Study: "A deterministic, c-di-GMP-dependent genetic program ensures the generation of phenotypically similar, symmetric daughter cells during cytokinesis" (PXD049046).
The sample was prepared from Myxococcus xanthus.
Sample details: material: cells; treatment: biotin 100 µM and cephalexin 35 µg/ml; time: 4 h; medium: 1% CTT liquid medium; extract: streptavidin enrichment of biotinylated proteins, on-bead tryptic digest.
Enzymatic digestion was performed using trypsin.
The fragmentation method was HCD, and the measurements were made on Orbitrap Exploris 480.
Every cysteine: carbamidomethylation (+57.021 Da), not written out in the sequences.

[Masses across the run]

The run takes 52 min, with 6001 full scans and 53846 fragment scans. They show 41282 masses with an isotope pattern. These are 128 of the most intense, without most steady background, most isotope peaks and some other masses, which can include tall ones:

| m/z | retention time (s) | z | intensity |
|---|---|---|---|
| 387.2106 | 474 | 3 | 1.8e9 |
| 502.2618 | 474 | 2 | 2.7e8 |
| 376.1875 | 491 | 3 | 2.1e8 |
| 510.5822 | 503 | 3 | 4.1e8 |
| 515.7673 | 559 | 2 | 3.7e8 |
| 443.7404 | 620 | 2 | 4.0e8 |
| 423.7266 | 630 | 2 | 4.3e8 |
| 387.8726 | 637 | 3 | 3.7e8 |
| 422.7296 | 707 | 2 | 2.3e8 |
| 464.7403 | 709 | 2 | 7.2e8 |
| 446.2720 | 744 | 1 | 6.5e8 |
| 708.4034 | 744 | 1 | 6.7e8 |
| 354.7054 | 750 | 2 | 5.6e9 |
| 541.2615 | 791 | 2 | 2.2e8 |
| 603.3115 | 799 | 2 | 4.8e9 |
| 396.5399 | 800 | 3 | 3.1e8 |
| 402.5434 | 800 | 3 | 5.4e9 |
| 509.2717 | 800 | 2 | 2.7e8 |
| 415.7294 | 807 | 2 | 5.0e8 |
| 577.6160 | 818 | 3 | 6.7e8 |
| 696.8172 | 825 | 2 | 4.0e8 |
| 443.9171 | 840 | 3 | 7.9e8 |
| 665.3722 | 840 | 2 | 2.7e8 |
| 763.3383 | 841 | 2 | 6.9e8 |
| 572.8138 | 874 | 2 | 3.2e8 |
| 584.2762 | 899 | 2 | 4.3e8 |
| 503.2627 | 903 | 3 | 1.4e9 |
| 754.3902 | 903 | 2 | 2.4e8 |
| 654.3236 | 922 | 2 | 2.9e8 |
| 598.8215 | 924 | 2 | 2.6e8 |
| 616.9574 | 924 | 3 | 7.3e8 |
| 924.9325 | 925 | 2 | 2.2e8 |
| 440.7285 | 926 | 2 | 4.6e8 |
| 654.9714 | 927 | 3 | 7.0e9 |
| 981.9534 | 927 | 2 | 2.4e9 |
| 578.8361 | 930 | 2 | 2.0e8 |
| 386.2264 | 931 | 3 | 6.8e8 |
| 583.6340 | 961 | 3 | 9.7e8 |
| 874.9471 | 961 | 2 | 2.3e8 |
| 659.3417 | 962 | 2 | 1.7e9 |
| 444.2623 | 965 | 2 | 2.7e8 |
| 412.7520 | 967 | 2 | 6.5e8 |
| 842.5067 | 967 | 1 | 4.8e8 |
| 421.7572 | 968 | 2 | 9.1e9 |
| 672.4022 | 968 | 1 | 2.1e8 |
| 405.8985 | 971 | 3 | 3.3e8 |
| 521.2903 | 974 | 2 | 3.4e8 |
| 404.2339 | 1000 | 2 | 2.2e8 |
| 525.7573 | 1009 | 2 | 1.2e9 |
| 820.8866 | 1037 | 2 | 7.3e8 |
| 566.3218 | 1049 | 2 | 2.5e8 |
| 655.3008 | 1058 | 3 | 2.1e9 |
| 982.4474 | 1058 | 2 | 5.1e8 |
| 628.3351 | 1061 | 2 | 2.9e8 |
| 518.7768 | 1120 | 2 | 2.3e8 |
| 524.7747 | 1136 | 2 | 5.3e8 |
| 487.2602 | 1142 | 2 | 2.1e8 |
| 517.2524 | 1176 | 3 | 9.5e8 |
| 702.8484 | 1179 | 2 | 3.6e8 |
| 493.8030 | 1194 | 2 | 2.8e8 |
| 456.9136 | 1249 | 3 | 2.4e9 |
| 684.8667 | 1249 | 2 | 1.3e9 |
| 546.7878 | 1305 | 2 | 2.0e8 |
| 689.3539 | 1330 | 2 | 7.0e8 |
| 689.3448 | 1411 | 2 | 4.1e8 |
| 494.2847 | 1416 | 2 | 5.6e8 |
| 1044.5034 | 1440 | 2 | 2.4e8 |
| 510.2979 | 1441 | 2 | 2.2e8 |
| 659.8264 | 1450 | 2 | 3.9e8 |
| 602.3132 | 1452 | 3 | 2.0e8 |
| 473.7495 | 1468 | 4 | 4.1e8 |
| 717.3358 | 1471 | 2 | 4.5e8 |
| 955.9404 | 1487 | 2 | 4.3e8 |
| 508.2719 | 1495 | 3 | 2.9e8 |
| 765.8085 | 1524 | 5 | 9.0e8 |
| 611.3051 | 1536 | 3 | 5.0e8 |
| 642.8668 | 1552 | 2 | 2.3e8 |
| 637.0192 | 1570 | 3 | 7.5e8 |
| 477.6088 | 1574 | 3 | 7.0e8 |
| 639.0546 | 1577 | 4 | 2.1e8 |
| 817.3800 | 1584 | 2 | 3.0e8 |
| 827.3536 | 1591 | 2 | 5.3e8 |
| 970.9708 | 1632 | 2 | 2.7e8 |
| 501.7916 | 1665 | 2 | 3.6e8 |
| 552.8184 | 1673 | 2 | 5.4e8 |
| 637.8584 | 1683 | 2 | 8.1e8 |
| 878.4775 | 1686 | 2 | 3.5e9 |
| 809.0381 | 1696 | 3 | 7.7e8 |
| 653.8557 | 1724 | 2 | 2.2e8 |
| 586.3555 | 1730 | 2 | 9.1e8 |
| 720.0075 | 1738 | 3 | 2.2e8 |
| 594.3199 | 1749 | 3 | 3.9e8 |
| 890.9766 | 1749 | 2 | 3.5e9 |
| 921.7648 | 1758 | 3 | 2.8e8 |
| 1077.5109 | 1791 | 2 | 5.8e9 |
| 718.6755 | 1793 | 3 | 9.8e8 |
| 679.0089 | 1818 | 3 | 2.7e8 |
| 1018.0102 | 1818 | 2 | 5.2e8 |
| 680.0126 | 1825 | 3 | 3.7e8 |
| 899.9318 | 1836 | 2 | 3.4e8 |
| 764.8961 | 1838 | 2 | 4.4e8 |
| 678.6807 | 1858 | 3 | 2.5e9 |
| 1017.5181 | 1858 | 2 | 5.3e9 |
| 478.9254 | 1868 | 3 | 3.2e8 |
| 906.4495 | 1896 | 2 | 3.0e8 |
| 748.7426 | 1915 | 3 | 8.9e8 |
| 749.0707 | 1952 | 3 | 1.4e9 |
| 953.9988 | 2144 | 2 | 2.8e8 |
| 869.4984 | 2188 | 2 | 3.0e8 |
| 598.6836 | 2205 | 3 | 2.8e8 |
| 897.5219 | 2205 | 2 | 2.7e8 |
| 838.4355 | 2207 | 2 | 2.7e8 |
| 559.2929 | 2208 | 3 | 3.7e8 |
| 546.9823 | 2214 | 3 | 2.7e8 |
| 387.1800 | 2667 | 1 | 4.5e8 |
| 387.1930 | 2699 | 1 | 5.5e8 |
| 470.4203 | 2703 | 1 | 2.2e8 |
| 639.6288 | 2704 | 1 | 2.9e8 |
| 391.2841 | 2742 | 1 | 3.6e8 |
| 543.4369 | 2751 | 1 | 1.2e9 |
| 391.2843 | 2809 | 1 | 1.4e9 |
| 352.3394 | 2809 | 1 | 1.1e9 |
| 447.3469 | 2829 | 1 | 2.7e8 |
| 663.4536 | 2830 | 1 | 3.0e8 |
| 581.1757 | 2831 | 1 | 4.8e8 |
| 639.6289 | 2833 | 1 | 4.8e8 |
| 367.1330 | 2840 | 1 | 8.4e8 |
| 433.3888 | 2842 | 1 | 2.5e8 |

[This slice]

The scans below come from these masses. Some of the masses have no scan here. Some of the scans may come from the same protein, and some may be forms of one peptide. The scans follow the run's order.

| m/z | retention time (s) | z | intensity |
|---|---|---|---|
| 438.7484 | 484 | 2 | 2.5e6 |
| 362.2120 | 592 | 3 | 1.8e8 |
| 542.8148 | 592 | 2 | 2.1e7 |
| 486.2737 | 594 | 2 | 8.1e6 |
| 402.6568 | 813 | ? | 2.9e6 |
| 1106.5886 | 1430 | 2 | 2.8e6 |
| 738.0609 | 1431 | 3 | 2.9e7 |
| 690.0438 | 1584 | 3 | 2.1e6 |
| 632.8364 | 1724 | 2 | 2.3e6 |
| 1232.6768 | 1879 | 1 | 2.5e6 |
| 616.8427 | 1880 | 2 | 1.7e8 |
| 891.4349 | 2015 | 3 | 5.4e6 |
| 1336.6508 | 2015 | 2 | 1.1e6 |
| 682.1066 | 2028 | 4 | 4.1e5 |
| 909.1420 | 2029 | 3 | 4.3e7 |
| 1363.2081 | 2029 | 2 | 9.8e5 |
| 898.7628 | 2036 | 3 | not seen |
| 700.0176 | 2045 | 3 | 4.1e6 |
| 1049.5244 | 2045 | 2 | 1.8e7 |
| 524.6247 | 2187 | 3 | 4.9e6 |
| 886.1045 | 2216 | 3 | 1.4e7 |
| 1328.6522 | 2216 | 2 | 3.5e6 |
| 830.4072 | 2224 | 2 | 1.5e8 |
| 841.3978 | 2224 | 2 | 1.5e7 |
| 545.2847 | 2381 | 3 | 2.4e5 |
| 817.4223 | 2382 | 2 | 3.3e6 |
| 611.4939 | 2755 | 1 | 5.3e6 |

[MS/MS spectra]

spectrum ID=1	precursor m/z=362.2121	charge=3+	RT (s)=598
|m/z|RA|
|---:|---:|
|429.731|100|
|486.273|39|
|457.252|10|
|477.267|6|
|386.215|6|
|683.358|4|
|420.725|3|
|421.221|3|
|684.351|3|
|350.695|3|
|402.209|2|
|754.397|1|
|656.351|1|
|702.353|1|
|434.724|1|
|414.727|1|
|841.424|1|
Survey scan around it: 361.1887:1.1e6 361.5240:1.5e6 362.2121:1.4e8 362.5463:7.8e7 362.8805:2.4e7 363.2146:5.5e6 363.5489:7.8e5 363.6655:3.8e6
Matched peaks: y5 at 457.252, y7++ at 350.695, y8++ at 386.215, y9++ at 429.731, y10++ at 486.273, y7-NH3 at 683.358, y8-NH3 at 754.397, y9-NH3 at 841.424, y9-H2O++ at 420.725, y9-NH3++ at 421.221, y10-H2O++ at 477.267, int SASR at 402.209
Match: ILSASRPGGAR
How sure: 0.99

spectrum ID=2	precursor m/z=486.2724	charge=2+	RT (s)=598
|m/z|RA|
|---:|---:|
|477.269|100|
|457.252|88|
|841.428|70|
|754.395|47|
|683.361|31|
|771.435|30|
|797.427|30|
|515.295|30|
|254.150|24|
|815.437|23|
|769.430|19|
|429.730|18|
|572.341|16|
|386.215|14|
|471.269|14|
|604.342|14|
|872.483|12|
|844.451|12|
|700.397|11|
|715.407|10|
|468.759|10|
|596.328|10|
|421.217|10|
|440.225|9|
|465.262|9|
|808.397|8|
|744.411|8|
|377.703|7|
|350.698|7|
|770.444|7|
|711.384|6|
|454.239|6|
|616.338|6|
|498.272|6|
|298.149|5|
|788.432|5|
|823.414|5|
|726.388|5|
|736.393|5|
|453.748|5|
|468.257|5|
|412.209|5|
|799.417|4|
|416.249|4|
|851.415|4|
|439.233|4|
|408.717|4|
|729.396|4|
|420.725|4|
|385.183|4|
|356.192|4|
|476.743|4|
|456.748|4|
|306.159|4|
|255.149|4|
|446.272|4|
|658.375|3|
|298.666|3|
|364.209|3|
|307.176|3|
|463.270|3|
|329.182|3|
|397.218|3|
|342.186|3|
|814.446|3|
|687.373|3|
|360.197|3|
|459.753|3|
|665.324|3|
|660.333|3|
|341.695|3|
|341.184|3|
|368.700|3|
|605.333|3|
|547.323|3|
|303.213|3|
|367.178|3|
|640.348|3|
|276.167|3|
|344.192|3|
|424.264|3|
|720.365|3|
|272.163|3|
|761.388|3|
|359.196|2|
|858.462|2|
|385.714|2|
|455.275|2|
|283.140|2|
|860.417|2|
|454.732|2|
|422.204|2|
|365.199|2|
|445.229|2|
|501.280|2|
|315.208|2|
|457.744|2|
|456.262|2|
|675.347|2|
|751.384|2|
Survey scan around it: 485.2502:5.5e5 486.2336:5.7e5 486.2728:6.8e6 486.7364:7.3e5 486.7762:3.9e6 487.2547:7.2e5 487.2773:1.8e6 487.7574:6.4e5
Relative to scan 1, the neutral mass is about 113.08 Da lighter. Recurring here: scan 1's y5, y7++, y8++ and y9++.
Matched peaks: y4 at 360.197, y5 at 457.252, y6++ at 307.176, y7 at 700.397, y7++ at 350.698, y8 at 771.435, y8++ at 386.215, y9 at 858.462, y9++ at 429.730, b3 at 272.163, b4 at 359.196, b5 at 515.295, b8 at 726.388, b9 at 797.427, y5-NH3 at 440.225, y6-NH3 at 596.328, y6-NH3++ at 298.666, y7-NH3 at 683.361, y7-H2O++ at 341.695, y7-NH3++ at 342.186, y8-NH3 at 754.395, y8-NH3++ at 377.703, y9-NH3 at 841.428, y9-H2O++ at 420.725, y9-NH3++ at 421.217, b3-H2O at 254.150, b4-H2O at 341.184, b5-NH3 at 498.272, a9 at 769.430, precursor-H2O++ at 477.269, int PGGA at 283.140
Match: LSASRPGGAR
How sure: 0.99

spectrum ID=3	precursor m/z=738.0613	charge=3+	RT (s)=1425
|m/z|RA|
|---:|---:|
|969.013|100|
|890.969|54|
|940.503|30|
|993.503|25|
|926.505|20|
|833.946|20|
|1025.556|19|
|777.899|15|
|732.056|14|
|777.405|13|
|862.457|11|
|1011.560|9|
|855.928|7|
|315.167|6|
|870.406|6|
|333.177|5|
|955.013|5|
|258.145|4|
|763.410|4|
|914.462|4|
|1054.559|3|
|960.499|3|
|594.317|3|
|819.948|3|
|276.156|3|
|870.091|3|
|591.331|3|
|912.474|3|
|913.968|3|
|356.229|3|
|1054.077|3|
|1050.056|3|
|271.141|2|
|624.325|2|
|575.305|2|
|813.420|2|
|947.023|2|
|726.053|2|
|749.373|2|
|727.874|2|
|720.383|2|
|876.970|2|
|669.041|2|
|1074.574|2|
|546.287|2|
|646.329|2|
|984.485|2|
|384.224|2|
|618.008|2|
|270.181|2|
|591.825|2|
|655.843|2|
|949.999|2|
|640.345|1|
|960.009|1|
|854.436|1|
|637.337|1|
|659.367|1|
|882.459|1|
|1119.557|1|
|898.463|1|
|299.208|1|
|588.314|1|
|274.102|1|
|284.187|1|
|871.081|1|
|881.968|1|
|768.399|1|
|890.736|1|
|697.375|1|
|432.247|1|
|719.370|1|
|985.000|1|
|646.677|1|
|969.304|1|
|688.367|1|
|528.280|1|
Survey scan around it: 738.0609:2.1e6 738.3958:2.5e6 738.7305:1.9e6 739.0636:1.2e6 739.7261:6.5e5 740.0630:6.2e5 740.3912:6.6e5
Matched peaks: y3 at 276.156, y4 at 333.177, y5 at 432.247, y7 at 546.287, y8 at 659.367, y20++ at 914.462, y22++ at 993.503, b13++ at 655.843, b15++ at 727.874, b16++ at 777.405, b17++ at 833.946, b18++ at 862.457, b19++ at 890.969, b20++ at 940.503, b21++ at 969.013, b22++ at 1025.556, y3-H2O at 258.145, y4-H2O at 315.167, y7-H2O at 528.280, y22-NH3++ at 985.000, b16-H2O++ at 768.399, b19-H2O++ at 881.968, b19-NH3++ at 882.459, b21-H2O++ at 960.009, b21-NH3++ at 960.499, precursor-H2O+++ at 732.056, int VLG at 270.181, int GGVG at 271.141, int EGS at 274.102
Match: ILSASRPGGARDEGSVLGGVGLGS
How sure: 0.99

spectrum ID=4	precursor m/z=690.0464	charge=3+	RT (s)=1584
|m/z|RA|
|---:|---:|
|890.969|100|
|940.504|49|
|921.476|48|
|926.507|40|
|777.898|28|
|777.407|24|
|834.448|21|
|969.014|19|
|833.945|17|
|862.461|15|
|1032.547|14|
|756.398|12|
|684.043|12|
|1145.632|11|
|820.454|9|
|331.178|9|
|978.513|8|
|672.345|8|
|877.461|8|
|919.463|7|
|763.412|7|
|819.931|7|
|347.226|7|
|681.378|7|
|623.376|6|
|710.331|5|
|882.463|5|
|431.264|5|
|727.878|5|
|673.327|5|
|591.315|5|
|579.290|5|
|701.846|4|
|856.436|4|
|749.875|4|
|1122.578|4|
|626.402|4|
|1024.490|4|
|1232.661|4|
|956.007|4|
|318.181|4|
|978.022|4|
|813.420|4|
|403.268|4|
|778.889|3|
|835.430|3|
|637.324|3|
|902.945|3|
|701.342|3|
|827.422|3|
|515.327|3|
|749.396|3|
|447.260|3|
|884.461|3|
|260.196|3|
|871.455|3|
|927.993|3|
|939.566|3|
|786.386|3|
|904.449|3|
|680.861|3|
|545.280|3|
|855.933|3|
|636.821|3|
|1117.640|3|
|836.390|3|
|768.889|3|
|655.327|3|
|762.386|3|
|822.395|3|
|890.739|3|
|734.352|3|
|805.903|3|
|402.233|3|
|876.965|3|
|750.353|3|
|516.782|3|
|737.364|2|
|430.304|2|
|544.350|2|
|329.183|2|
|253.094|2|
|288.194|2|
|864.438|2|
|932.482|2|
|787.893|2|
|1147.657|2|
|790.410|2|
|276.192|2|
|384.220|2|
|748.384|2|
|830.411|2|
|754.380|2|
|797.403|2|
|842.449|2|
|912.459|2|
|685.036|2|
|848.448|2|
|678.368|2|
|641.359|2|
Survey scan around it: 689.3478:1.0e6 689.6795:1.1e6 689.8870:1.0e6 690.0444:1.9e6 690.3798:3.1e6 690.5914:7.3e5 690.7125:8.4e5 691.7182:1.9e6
Relative to scan 3, the neutral mass is about 144.04 Da lighter. Shared peaks include that scan's b15++, b16++, b17++, b18++, b19++, b20++ and b21++. Moved by the same mass, divided by the ion's charge: that scan's y7 to 402.233 (y5 here), y8 to 515.327 (y6 here), y20++ to 842.449 (y18++ here), y22++ to 921.476 (y20++ here).
Matched peaks: y3 at 288.194, y5 at 402.233, y6 at 515.327, y15++ at 672.345, y18++ at 842.449, y20++ at 921.476, y21++ at 978.022, b12++ at 591.315, b15++ at 727.878, b16++ at 777.407, b17++ at 833.945, b18++ at 862.461, b19++ at 890.969, b20++ at 940.504, b21++ at 969.014, y17-NH3++ at 790.410, y20-H2O++ at 912.459, b16-NH3++ at 768.889, b19-NH3++ at 882.463, precursor-H2O+++ at 684.043, b17++ isotope at 834.448
Match: ILSASRPGGARDEGSVLGGVGL
How sure: 0.99

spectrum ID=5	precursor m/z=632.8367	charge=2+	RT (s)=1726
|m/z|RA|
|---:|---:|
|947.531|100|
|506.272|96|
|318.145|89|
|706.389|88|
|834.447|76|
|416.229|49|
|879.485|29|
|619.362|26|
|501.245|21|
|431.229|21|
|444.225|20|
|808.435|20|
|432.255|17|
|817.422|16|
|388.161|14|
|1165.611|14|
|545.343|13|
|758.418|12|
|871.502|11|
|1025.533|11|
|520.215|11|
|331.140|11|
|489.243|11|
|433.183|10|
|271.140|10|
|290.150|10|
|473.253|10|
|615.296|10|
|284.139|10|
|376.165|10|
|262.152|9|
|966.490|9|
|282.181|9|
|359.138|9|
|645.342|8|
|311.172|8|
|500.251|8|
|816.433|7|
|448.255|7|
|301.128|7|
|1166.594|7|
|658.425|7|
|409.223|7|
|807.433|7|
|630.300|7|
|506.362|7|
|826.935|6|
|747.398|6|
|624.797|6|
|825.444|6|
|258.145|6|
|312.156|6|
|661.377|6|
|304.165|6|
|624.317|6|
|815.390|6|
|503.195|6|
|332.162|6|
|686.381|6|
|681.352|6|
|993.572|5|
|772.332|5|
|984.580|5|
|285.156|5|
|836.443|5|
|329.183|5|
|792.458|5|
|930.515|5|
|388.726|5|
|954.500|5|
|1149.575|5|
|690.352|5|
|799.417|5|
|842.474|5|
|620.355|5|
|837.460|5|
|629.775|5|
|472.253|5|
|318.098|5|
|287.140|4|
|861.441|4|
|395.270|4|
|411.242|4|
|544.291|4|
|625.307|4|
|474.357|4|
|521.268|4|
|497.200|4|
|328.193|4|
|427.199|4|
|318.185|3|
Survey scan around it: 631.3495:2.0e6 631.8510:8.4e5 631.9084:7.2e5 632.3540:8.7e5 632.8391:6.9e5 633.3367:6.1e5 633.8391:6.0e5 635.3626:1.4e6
Matched peaks: y2 at 262.152, y3 at 409.223, y4 at 506.272, y5 at 619.362, y6 at 706.389, y7 at 834.447, y8 at 947.531, y9 at 1165.611, b2 at 318.145, b3 at 431.229, y4-NH3 at 489.243, y7-H2O at 816.433, y7-NH3 at 817.422, y8-NH3 at 930.515, a2 at 290.150, int W[Dioxidation]L-CO at 304.165, int LQS-H2O at 311.172, int LQS at 329.183, int W[Dioxidation]L at 332.162
Match: VW[Dioxidation]LQSLPFSR
How sure: 0.90

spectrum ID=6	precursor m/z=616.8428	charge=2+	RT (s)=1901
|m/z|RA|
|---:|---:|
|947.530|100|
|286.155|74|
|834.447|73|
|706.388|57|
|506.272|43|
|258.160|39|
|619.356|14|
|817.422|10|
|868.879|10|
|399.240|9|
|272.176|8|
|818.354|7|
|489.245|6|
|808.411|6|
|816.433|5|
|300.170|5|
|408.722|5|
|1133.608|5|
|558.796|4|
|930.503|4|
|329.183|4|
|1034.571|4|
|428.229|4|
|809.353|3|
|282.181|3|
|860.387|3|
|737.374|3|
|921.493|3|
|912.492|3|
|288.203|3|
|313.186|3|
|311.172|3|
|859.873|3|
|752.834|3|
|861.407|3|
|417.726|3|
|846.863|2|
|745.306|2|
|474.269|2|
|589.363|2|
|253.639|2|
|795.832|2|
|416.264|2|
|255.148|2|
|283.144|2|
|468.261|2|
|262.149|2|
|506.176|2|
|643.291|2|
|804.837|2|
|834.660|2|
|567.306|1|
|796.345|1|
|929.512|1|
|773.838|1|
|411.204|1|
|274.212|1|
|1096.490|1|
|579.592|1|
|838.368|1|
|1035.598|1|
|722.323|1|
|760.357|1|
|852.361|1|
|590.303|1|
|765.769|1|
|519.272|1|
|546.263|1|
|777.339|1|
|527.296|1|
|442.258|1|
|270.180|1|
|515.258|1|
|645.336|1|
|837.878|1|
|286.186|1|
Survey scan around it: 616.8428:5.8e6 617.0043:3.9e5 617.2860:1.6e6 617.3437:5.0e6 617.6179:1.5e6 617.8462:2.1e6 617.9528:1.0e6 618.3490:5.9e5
Relative to scan 5, the neutral mass is about 31.99 Da lighter. The peaks in common include scan 5's y2, y4, y5, y6, y7 and y8. Shifted by that mass: scan 5's b2 to 286.155, b3 to 399.240, y9 to 1133.608.
Matched peaks: y2 at 262.149, y4 at 506.272, y5 at 619.356, y6 at 706.388, y7 at 834.447, y7++ at 417.726, y8 at 947.530, y8++ at 474.269, y9 at 1133.608, y9++ at 567.306, b2 at 286.155, b3 at 399.240, b4 at 527.296, y4-NH3 at 489.245, y7-H2O at 816.433, y7-NH3 at 817.422, y7-H2O++ at 408.722, y8-H2O at 929.512, y8-NH3 at 930.503, y9-NH3++ at 558.796, a2 at 258.160, int WL-CO at 272.176, int WL at 300.170, int LQS-H2O at 311.172, int LQS at 329.183, int WLQ at 428.229, int WLQS at 515.258
Match: VWLQSLPFSR
How sure: 0.99

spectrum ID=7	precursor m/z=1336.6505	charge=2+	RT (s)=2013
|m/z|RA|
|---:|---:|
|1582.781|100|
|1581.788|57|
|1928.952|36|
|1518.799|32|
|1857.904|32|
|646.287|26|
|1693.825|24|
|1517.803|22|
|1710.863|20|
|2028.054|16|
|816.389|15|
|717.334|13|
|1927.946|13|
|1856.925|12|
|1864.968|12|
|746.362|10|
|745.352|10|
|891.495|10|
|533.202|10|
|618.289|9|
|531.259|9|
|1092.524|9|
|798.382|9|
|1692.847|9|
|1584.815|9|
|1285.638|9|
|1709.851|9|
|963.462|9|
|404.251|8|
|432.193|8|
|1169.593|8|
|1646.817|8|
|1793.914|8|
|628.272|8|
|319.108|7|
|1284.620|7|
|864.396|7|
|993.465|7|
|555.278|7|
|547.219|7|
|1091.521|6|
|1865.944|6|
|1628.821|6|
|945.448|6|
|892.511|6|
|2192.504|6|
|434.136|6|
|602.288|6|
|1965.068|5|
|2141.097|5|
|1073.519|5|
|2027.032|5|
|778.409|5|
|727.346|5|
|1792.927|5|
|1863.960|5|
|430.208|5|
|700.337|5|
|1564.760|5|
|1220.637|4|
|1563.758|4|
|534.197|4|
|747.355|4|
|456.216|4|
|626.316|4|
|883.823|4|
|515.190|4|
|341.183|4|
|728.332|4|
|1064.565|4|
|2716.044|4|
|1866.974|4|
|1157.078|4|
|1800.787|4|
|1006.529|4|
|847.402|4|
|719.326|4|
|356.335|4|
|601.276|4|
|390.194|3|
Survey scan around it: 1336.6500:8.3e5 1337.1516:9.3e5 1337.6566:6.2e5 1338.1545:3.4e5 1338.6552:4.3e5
Matched peaks: y4 at 404.251, y7 at 778.409, y8 at 891.495, y9 at 1006.529, y10 at 1169.593, y11 at 1284.620, y14 at 1581.788, y15 at 1709.851, y16 at 1856.925, y17 at 1927.946, y18 at 2027.032, b5 at 533.202, b6 at 646.287, b7 at 745.352, b8 at 816.389, b9 at 963.462, b10 at 1091.521, y14-H2O at 1563.758, y14-NH3 at 1564.760, y15-NH3 at 1692.847, y17-CH4SO at 1863.960, b5-H2O at 515.190, b6-H2O at 628.272, b7-H2O at 727.346, b8-H2O at 798.382, b9-H2O at 945.448, b10-H2O at 1073.519, a6 at 618.289, int TGC at 319.108, int TGCI at 432.193, int DTGC at 434.136, y14 isotope at 1582.781
Match: VDTGCIVAFQPTVDYDIQM[Oxidation]VSGIK
How sure: 0.99

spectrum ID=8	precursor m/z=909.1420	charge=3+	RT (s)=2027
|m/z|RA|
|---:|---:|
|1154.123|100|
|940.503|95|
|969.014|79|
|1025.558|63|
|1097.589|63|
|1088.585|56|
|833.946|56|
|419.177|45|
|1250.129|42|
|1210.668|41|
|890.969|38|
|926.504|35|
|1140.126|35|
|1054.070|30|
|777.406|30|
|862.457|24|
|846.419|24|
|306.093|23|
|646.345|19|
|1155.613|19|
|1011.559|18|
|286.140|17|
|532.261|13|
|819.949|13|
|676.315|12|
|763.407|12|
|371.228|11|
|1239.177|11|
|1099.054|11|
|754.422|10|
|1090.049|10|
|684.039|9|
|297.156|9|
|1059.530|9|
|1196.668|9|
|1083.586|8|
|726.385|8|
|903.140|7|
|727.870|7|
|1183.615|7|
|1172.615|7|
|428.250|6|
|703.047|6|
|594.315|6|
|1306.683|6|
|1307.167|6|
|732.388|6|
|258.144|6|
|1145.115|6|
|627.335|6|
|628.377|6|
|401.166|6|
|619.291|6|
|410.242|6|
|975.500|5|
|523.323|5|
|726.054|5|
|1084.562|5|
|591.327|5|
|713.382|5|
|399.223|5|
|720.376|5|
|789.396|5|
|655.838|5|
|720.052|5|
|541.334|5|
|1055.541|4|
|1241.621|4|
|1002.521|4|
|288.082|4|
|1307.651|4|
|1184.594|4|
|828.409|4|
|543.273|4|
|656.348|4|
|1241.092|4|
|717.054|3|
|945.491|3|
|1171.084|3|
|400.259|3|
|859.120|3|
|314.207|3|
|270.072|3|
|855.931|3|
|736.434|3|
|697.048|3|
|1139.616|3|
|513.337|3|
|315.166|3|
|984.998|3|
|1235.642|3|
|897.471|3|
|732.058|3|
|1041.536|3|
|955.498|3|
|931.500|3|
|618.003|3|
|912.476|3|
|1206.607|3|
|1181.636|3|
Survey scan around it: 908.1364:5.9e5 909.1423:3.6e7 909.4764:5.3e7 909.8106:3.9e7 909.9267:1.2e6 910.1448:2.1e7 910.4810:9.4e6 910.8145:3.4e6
Against scan 3, the neutral mass is about 513.24 Da heavier. Recurring here: that scan's b15++, b16++, b17++, b18++, b19++, b20++, b21++ and b22++. Moved by the same mass: that scan's y3 to 789.396 (y8 here), y4 to 846.419 (y9 here), y5 to 945.491 (y10 here), y7 to 1059.530 (y12 here), y8 to 1172.615 (y13 here).
Matched peaks: y3 at 306.093, y4 at 419.177, y5 at 532.261, y6 at 619.291, y7 at 676.315, y8 at 789.396, y9 at 846.419, y10 at 945.491, y12 at 1059.530, y13 at 1172.615, y25++ at 1171.084, y26++ at 1206.607, y27++ at 1250.129, b3 at 314.207, b6 at 628.377, b12 at 1181.636, b12++ at 591.327, b13++ at 655.838, b15++ at 727.870, b16++ at 777.406, b17++ at 833.946, b18++ at 862.457, b19++ at 890.969, b20++ at 940.503, b21++ at 969.014, b22++ at 1025.558, b23++ at 1054.070, b24++ at 1097.589, b25++ at 1154.123, b26++ at 1210.668, b27++ at 1239.177, y3-H2O at 288.082, y4-H2O at 401.166, y9-H2O at 828.409, y27-NH3++ at 1241.621, b20-H2O++ at 931.500, b24-H2O++ at 1088.585, b25-H2O++ at 1145.115, precursor-H2O+++ at 903.140, int LGS at 258.144, int LGD at 286.140, int GLGS at 315.166, int LGSL at 371.228, int LLGD at 399.223
Match: ILSASRPGGARDEGSVLGGVGLGSLLGDD
How sure: 0.99

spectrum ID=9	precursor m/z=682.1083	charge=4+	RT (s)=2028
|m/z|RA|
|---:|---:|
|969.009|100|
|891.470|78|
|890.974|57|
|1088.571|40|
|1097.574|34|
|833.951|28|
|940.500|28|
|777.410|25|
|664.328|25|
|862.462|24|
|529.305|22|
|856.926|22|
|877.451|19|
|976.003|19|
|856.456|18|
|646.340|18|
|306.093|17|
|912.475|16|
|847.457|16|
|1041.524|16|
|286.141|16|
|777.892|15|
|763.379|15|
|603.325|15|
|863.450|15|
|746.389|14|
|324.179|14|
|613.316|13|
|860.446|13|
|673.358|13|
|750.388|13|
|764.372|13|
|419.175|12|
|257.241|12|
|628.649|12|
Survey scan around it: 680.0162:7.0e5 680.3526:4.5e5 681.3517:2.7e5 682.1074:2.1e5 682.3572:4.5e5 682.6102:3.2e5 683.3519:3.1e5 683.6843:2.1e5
Same neutral mass as scan 8, at another charge and at about the same time. Recurring here: scan 8's b17++, b18++, b19++, b20++, b21++, b24++, y3 and y4.
Matched peaks: y3 at 306.093, y4 at 419.175, b16++ at 777.410, b17++ at 833.951, b18++ at 862.462, b19++ at 890.974, b20++ at 940.500, b21++ at 969.009, b21+++ at 646.340, b24++ at 1097.574, y12-H2O at 1041.524, b24-H2O++ at 1088.571, int LGD at 286.141, b19++ isotope at 891.470
Match: ILSASRPGGARDEGSVLGGVGLGSLLGDD
How sure: 0.90

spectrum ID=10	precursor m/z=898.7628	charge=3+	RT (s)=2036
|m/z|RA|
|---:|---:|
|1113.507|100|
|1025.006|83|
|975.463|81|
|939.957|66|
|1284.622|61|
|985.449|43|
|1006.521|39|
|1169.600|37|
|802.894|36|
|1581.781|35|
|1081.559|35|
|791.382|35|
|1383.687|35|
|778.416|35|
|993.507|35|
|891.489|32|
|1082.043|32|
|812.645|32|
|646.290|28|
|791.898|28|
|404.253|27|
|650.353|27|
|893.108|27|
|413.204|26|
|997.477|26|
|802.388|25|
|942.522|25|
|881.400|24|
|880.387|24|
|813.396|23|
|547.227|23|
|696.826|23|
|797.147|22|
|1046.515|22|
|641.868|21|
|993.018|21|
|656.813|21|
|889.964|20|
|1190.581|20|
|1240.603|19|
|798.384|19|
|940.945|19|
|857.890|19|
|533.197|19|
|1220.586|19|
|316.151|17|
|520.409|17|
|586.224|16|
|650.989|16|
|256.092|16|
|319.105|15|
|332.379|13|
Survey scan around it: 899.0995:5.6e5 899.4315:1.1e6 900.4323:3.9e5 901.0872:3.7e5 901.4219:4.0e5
Matched peaks: no assignments
Match: unidentified

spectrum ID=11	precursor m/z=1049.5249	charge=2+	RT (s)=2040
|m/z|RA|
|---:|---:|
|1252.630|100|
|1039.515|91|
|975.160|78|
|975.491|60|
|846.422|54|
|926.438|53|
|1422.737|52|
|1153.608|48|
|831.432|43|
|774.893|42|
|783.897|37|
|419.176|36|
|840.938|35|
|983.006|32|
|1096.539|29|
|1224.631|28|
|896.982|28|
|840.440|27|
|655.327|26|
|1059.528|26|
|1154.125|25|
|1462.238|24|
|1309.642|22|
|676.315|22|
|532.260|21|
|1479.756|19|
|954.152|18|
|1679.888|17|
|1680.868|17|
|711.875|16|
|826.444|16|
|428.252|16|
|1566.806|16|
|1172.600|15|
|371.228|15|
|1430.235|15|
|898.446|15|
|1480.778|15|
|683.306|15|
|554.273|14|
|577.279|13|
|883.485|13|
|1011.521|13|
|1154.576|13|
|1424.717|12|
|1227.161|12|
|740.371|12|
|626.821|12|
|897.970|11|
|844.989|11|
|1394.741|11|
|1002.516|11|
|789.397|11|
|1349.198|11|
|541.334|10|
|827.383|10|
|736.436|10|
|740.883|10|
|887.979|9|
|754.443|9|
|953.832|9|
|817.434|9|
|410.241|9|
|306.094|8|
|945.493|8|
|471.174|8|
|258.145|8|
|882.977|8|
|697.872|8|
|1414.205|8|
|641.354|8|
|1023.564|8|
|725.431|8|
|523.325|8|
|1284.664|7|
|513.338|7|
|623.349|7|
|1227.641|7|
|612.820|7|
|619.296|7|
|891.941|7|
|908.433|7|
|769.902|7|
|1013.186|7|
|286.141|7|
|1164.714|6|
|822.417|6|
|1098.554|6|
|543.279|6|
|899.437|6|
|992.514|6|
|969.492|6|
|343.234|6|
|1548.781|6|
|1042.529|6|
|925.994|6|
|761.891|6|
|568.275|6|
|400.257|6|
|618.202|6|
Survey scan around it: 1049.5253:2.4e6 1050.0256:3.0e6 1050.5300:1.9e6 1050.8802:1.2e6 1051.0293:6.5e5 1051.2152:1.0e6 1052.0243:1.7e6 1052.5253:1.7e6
Relative to scan 9, this peptide measures about 627.37 Da lighter. Recurring here: scan 9's y3 and y4. Moved by the same mass, divided by the ion's charge: scan 9's b19++ to 577.279 (b13++ here), b20++ to 626.821 (b14++ here), b21++ to 655.327 (b15++ here), b24++ to 783.897 (b18++ here).
Matched peaks: y3 at 306.094, y4 at 419.176, y5 at 532.260, y6 at 619.296, y7 at 676.315, y8 at 789.397, y9 at 846.422, y10 at 945.493, y11 at 1002.516, y12 at 1059.528, y13 at 1172.600, b6 at 554.273, b7 at 683.306, b10 at 926.438, b11 at 1039.515, b12 at 1096.539, b13++ at 577.279, b14 at 1252.630, b14++ at 626.821, b15 at 1309.642, b15++ at 655.327, b16 at 1422.737, b16++ at 711.875, b17 at 1479.756, b17++ at 740.371, b18 at 1566.806, b18++ at 783.897, b19 at 1679.888, b19++ at 840.440, b20++ at 896.982, b22++ at 983.006, y19-H2O++ at 899.437, b10-H2O at 908.433, b13-H2O++ at 568.275, b18-H2O at 1548.781, b18-H2O++ at 774.893, b19-H2O++ at 831.432, b20-H2O++ at 887.979, a11 at 1011.521, a14 at 1224.631, a16 at 1394.741, int LGS at 258.145, int LGD at 286.141, int LGSL at 371.228, b19++ isotope at 840.938
Match: PGGARDEGSVLGGVGLGSLLGDD
How sure: 0.99

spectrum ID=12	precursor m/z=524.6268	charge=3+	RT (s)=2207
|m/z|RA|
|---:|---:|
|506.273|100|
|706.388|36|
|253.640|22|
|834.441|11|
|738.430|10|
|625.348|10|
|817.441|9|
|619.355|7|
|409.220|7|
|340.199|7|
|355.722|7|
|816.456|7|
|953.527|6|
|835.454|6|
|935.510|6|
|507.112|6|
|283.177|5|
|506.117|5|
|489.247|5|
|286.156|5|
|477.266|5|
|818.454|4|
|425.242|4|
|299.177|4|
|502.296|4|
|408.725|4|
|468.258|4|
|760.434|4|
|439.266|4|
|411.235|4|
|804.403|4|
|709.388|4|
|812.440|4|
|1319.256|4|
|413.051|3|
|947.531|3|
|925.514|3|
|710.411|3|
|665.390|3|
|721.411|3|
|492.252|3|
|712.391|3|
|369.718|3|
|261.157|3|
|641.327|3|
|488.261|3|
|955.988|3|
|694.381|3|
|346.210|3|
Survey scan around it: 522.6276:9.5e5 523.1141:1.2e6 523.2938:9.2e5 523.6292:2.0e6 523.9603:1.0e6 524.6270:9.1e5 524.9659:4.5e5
Compared with scan 6, this peptide measures about 339.19 Da heavier. The peaks in common include scan 6's y4, y5, y6, y7 and y8. Shifted by that mass: scan 6's b2 to 625.348 (b6 here), b3 to 738.430 (b7 here).
Matched peaks: y3 at 409.220, y4 at 506.273, y4++ at 253.640, y5 at 619.355, y6 at 706.388, y7 at 834.441, y8 at 947.531, b4 at 340.199, b5 at 439.266, b6 at 625.348, b7 at 738.430, b7++ at 369.718, b9 at 953.527, b9++ at 477.266, y4-H2O at 488.261, y4-NH3 at 489.247, y7-H2O++ at 408.725, b7-NH3 at 721.411, b9-H2O at 935.510, b9-H2O++ at 468.258, int PGK at 283.177, int VW at 286.156
Match: GPGKVWLQSLPFSR
How sure: 0.99

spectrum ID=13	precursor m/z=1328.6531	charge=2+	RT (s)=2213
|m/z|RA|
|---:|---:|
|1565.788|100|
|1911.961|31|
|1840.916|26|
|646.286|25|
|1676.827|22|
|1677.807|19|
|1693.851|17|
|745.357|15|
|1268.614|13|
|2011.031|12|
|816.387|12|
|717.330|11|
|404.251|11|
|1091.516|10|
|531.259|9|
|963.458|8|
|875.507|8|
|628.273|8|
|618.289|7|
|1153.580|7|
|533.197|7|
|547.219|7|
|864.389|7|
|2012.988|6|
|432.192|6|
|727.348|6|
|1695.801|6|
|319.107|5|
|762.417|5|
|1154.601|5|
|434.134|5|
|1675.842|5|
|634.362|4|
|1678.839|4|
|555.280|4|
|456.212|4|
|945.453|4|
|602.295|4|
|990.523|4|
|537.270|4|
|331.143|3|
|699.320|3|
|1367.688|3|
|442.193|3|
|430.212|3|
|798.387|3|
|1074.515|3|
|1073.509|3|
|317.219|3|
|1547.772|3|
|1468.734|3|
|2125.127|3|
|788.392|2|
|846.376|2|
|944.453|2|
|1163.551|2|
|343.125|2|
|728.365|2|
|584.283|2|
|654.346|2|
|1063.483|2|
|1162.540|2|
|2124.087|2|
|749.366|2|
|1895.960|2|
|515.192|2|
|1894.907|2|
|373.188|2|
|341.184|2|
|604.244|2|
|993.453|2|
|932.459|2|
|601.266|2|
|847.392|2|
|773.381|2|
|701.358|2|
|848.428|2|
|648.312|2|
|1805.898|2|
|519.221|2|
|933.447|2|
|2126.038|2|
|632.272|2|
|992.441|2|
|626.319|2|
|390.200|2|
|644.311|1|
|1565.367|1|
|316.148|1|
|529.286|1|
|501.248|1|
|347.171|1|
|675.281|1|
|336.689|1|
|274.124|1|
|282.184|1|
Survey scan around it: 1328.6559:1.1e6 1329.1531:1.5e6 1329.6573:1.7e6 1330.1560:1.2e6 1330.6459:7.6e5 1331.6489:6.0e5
Against scan 7, the neutral mass is about 15.99 Da lighter. The peaks in common include scan 7's b5, b6, b7, b8, b9, b10 and y4. Shifted by that mass: that scan's y7 to 762.417, y8 to 875.507, y9 to 990.523, y10 to 1153.580, y11 to 1268.614.
Matched peaks: y3 at 317.219, y4 at 404.251, y6 at 634.362, y7 at 762.417, y8 at 875.507, y9 at 990.523, y10 at 1153.580, y11 at 1268.614, y12 at 1367.688, y13 at 1468.734, y14 at 1565.788, y15 at 1693.851, y16 at 1840.916, y17 at 1911.961, y18 at 2011.031, y19 at 2124.087, b3 at 316.148, b5 at 533.197, b6 at 646.286, b7 at 745.357, b8 at 816.387, b9 at 963.458, b10 at 1091.516, b17 at 1894.907, y14-H2O at 1547.772, y15-H2O at 1675.842, y15-NH3 at 1676.827, b5-H2O at 515.192, b6-H2O at 628.273, b7-H2O at 727.348, b8-H2O at 798.387, b9-H2O at 945.453, b10-H2O at 1073.509, a6 at 618.289, a8 at 788.392, int CI at 274.124, int TGC at 319.107, int GCI at 331.143, int AFQ at 347.171, int CIV at 373.188, int GCIV at 430.212, int TGCI at 432.192, int DTGC at 434.134, b10-H2O isotope at 1074.515
Match: VDTGCIVAFQPTVDYDIQMVSGIK
How sure: 0.99

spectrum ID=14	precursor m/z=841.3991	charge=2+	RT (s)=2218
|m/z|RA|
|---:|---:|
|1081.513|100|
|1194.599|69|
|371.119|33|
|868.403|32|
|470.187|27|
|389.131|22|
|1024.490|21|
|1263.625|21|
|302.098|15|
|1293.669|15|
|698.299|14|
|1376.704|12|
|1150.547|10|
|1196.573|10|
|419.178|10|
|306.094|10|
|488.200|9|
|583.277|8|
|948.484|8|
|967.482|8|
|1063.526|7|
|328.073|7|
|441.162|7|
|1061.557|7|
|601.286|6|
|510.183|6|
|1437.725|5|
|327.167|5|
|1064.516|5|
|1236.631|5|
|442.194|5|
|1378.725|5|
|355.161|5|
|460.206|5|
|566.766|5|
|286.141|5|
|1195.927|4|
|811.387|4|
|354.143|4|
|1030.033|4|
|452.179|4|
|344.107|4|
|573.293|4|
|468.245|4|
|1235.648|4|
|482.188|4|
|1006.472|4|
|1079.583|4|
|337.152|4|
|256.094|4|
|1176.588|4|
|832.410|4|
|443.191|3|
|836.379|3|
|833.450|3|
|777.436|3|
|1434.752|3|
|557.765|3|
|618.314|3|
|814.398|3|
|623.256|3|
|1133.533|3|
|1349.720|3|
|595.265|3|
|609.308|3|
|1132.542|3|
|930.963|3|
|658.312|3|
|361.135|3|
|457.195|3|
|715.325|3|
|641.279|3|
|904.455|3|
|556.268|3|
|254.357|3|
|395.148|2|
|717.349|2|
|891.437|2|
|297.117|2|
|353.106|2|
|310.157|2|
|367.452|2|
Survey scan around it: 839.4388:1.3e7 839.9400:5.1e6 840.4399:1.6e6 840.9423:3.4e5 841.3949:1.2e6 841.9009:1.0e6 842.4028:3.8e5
Matched peaks: no assignments
Match: no peptide assigned

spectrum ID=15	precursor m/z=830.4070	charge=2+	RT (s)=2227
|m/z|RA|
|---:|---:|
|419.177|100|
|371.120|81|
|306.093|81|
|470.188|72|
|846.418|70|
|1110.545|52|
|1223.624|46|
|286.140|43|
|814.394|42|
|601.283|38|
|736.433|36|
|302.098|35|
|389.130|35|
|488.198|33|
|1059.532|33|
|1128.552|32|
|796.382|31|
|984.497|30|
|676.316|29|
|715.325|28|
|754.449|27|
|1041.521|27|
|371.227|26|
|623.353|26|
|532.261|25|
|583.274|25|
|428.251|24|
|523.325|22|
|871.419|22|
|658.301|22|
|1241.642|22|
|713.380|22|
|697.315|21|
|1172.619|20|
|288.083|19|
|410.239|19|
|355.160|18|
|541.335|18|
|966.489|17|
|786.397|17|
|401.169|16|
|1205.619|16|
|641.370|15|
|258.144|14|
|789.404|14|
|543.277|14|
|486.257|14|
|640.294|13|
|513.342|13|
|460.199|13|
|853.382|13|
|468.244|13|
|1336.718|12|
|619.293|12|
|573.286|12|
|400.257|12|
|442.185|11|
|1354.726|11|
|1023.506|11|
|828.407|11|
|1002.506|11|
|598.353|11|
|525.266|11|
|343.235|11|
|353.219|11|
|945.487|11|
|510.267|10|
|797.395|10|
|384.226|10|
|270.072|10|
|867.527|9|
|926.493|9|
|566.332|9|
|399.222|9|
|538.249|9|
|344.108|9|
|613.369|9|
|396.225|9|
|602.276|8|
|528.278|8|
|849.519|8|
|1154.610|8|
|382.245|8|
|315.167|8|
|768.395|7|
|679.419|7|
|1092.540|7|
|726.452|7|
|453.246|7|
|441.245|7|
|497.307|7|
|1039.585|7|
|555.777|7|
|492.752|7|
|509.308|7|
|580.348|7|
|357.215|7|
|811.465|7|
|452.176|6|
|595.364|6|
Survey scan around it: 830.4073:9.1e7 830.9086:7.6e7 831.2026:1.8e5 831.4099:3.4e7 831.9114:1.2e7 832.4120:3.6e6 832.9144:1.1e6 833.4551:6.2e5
Against scan 11, this peptide measures about 438.24 Da lighter. Shared peaks include that scan's y6, y7, y8, y9, y10, y11, y12 and y13. Shifted by that mass: that scan's b10 to 488.198 (b5 here), b11 to 601.283 (b6 here), b12 to 658.301 (b7 here), b14 to 814.394 (b9 here), b15 to 871.419 (b10 here).
Matched peaks: y3 at 306.093, y4 at 419.177, y5 at 532.261, y6 at 619.293, y7 at 676.316, y8 at 789.404, y9 at 846.418, y10 at 945.487, y11 at 1002.506, y12 at 1059.532, y13 at 1172.619, b3 at 302.098, b4 at 389.130, b5 at 488.198, b6 at 601.283, b7 at 658.301, b8 at 715.325, b9 at 814.394, b10 at 871.419, b11 at 984.497, b12 at 1041.521, b13 at 1128.552, b14 at 1241.642, b15 at 1354.726, y3-H2O at 288.083, y4-H2O at 401.169, y9-H2O at 828.407, y13-H2O at 1154.610, b4-H2O at 371.120, b5-H2O at 470.188, b6-H2O at 583.274, b7-H2O at 640.294, b8-H2O at 697.315, b9-H2O at 796.382, b11-H2O at 966.489, b12-H2O at 1023.506, b13-H2O at 1110.545, b14-H2O at 1223.624, b15-H2O at 1336.718, a6 at 573.286, a9 at 786.397, int LGS at 258.144, int LGD at 286.140, int GLGS at 315.167, int GSVL at 357.215, int LGSL at 371.227, int LLGD at 399.222
Match: DEGSVLGGVGLGSLLGDD
How sure: 0.99

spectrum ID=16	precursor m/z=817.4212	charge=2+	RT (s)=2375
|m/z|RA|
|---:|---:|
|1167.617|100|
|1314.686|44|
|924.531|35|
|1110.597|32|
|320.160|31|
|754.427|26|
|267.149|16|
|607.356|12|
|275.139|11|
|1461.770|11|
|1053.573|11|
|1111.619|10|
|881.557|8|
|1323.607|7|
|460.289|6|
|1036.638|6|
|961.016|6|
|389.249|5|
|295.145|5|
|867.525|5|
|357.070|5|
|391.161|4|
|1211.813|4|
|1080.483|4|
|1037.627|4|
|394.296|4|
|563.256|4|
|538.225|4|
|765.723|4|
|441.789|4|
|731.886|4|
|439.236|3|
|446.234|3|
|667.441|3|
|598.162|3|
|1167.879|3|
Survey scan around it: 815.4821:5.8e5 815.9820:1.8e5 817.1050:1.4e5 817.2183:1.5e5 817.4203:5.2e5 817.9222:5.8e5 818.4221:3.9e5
Matched peaks: y3 at 389.249, y4 at 460.289, y5 at 607.356, y6 at 754.427, y8 at 924.531, y9 at 1053.573, y10 at 1110.597, y11 at 1167.617, y12 at 1314.686, b3 at 320.160, b6-H2O at 563.256, int FF-CO at 267.149, int FF at 295.145, int FGGE at 391.161
Match: TAFFGGEGLFFATLR
How sure: 0.99

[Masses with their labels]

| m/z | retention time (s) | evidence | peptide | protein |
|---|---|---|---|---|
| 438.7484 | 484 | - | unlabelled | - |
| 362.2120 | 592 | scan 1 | ILSASRPGGAR | TIGR00266 family protein (Q1DF90) |
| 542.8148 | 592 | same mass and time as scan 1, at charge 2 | ILSASRPGGAR | TIGR00266 family protein (Q1DF90) |
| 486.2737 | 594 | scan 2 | LSASRPGGAR | TIGR00266 family protein (Q1DF90) |
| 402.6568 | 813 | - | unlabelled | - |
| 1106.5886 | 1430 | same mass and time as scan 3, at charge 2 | ILSASRPGGARDEGSVLGGVGLGS | TIGR00266 family protein (Q1DF90) |
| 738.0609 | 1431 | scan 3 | ILSASRPGGARDEGSVLGGVGLGS | TIGR00266 family protein (Q1DF90) |
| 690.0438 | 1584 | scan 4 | ILSASRPGGARDEGSVLGGVGL | TIGR00266 family protein (Q1DF90) |
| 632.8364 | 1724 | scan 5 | VW[Dioxidation]LQSLPFSR | TIGR00266 family protein (Q1DF90) |
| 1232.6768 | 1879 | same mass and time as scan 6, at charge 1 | VWLQSLPFSR | TIGR00266 family protein (Q1DF90) |
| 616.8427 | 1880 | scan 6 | VWLQSLPFSR | TIGR00266 family protein (Q1DF90) |
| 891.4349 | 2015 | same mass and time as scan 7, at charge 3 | VDTGCIVAFQPTVDYDIQM[Oxidation]VSGIK | TIGR00266 family protein (Q1DF90) |
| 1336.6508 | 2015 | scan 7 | VDTGCIVAFQPTVDYDIQM[Oxidation]VSGIK | TIGR00266 family protein (Q1DF90) |
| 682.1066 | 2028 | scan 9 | ILSASRPGGARDEGSVLGGVGLGSLLGDD | TIGR00266 family protein (Q1DF90) |
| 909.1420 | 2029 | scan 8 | ILSASRPGGARDEGSVLGGVGLGSLLGDD | TIGR00266 family protein (Q1DF90) |
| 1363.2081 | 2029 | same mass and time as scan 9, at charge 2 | ILSASRPGGARDEGSVLGGVGLGSLLGDD | TIGR00266 family protein (Q1DF90) |
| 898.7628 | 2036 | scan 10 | unlabelled | - |
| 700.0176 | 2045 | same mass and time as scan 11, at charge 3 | PGGARDEGSVLGGVGLGSLLGDD | TIGR00266 family protein (Q1DF90) |
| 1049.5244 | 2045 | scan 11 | PGGARDEGSVLGGVGLGSLLGDD | TIGR00266 family protein (Q1DF90) |
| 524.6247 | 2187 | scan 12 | GPGKVWLQSLPFSR | TIGR00266 family protein (Q1DF90) |
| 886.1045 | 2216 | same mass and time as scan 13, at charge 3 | VDTGCIVAFQPTVDYDIQMVSGIK | TIGR00266 family protein (Q1DF90) |
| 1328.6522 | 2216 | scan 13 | VDTGCIVAFQPTVDYDIQMVSGIK | TIGR00266 family protein (Q1DF90) |
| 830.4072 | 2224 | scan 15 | DEGSVLGGVGLGSLLGDD | TIGR00266 family protein (Q1DF90) |
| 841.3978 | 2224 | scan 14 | unlabelled | - |
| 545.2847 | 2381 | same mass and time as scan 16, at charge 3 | TAFFGGEGLFFATLR | TIGR00266 family protein (Q1DF90) |
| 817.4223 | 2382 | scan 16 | TAFFGGEGLFFATLR | TIGR00266 family protein (Q1DF90) |
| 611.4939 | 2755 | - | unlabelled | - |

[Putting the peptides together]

- Scans 1, 2, 3, 4, 5, 6, 7, 8, 9, 11, 12, 13, 15 and 16: 11 peptides of TIGR00266 family protein (MXAN_0412, Q1DF90). These scans cover residues 180-232 and 237-265 of its 265 residues.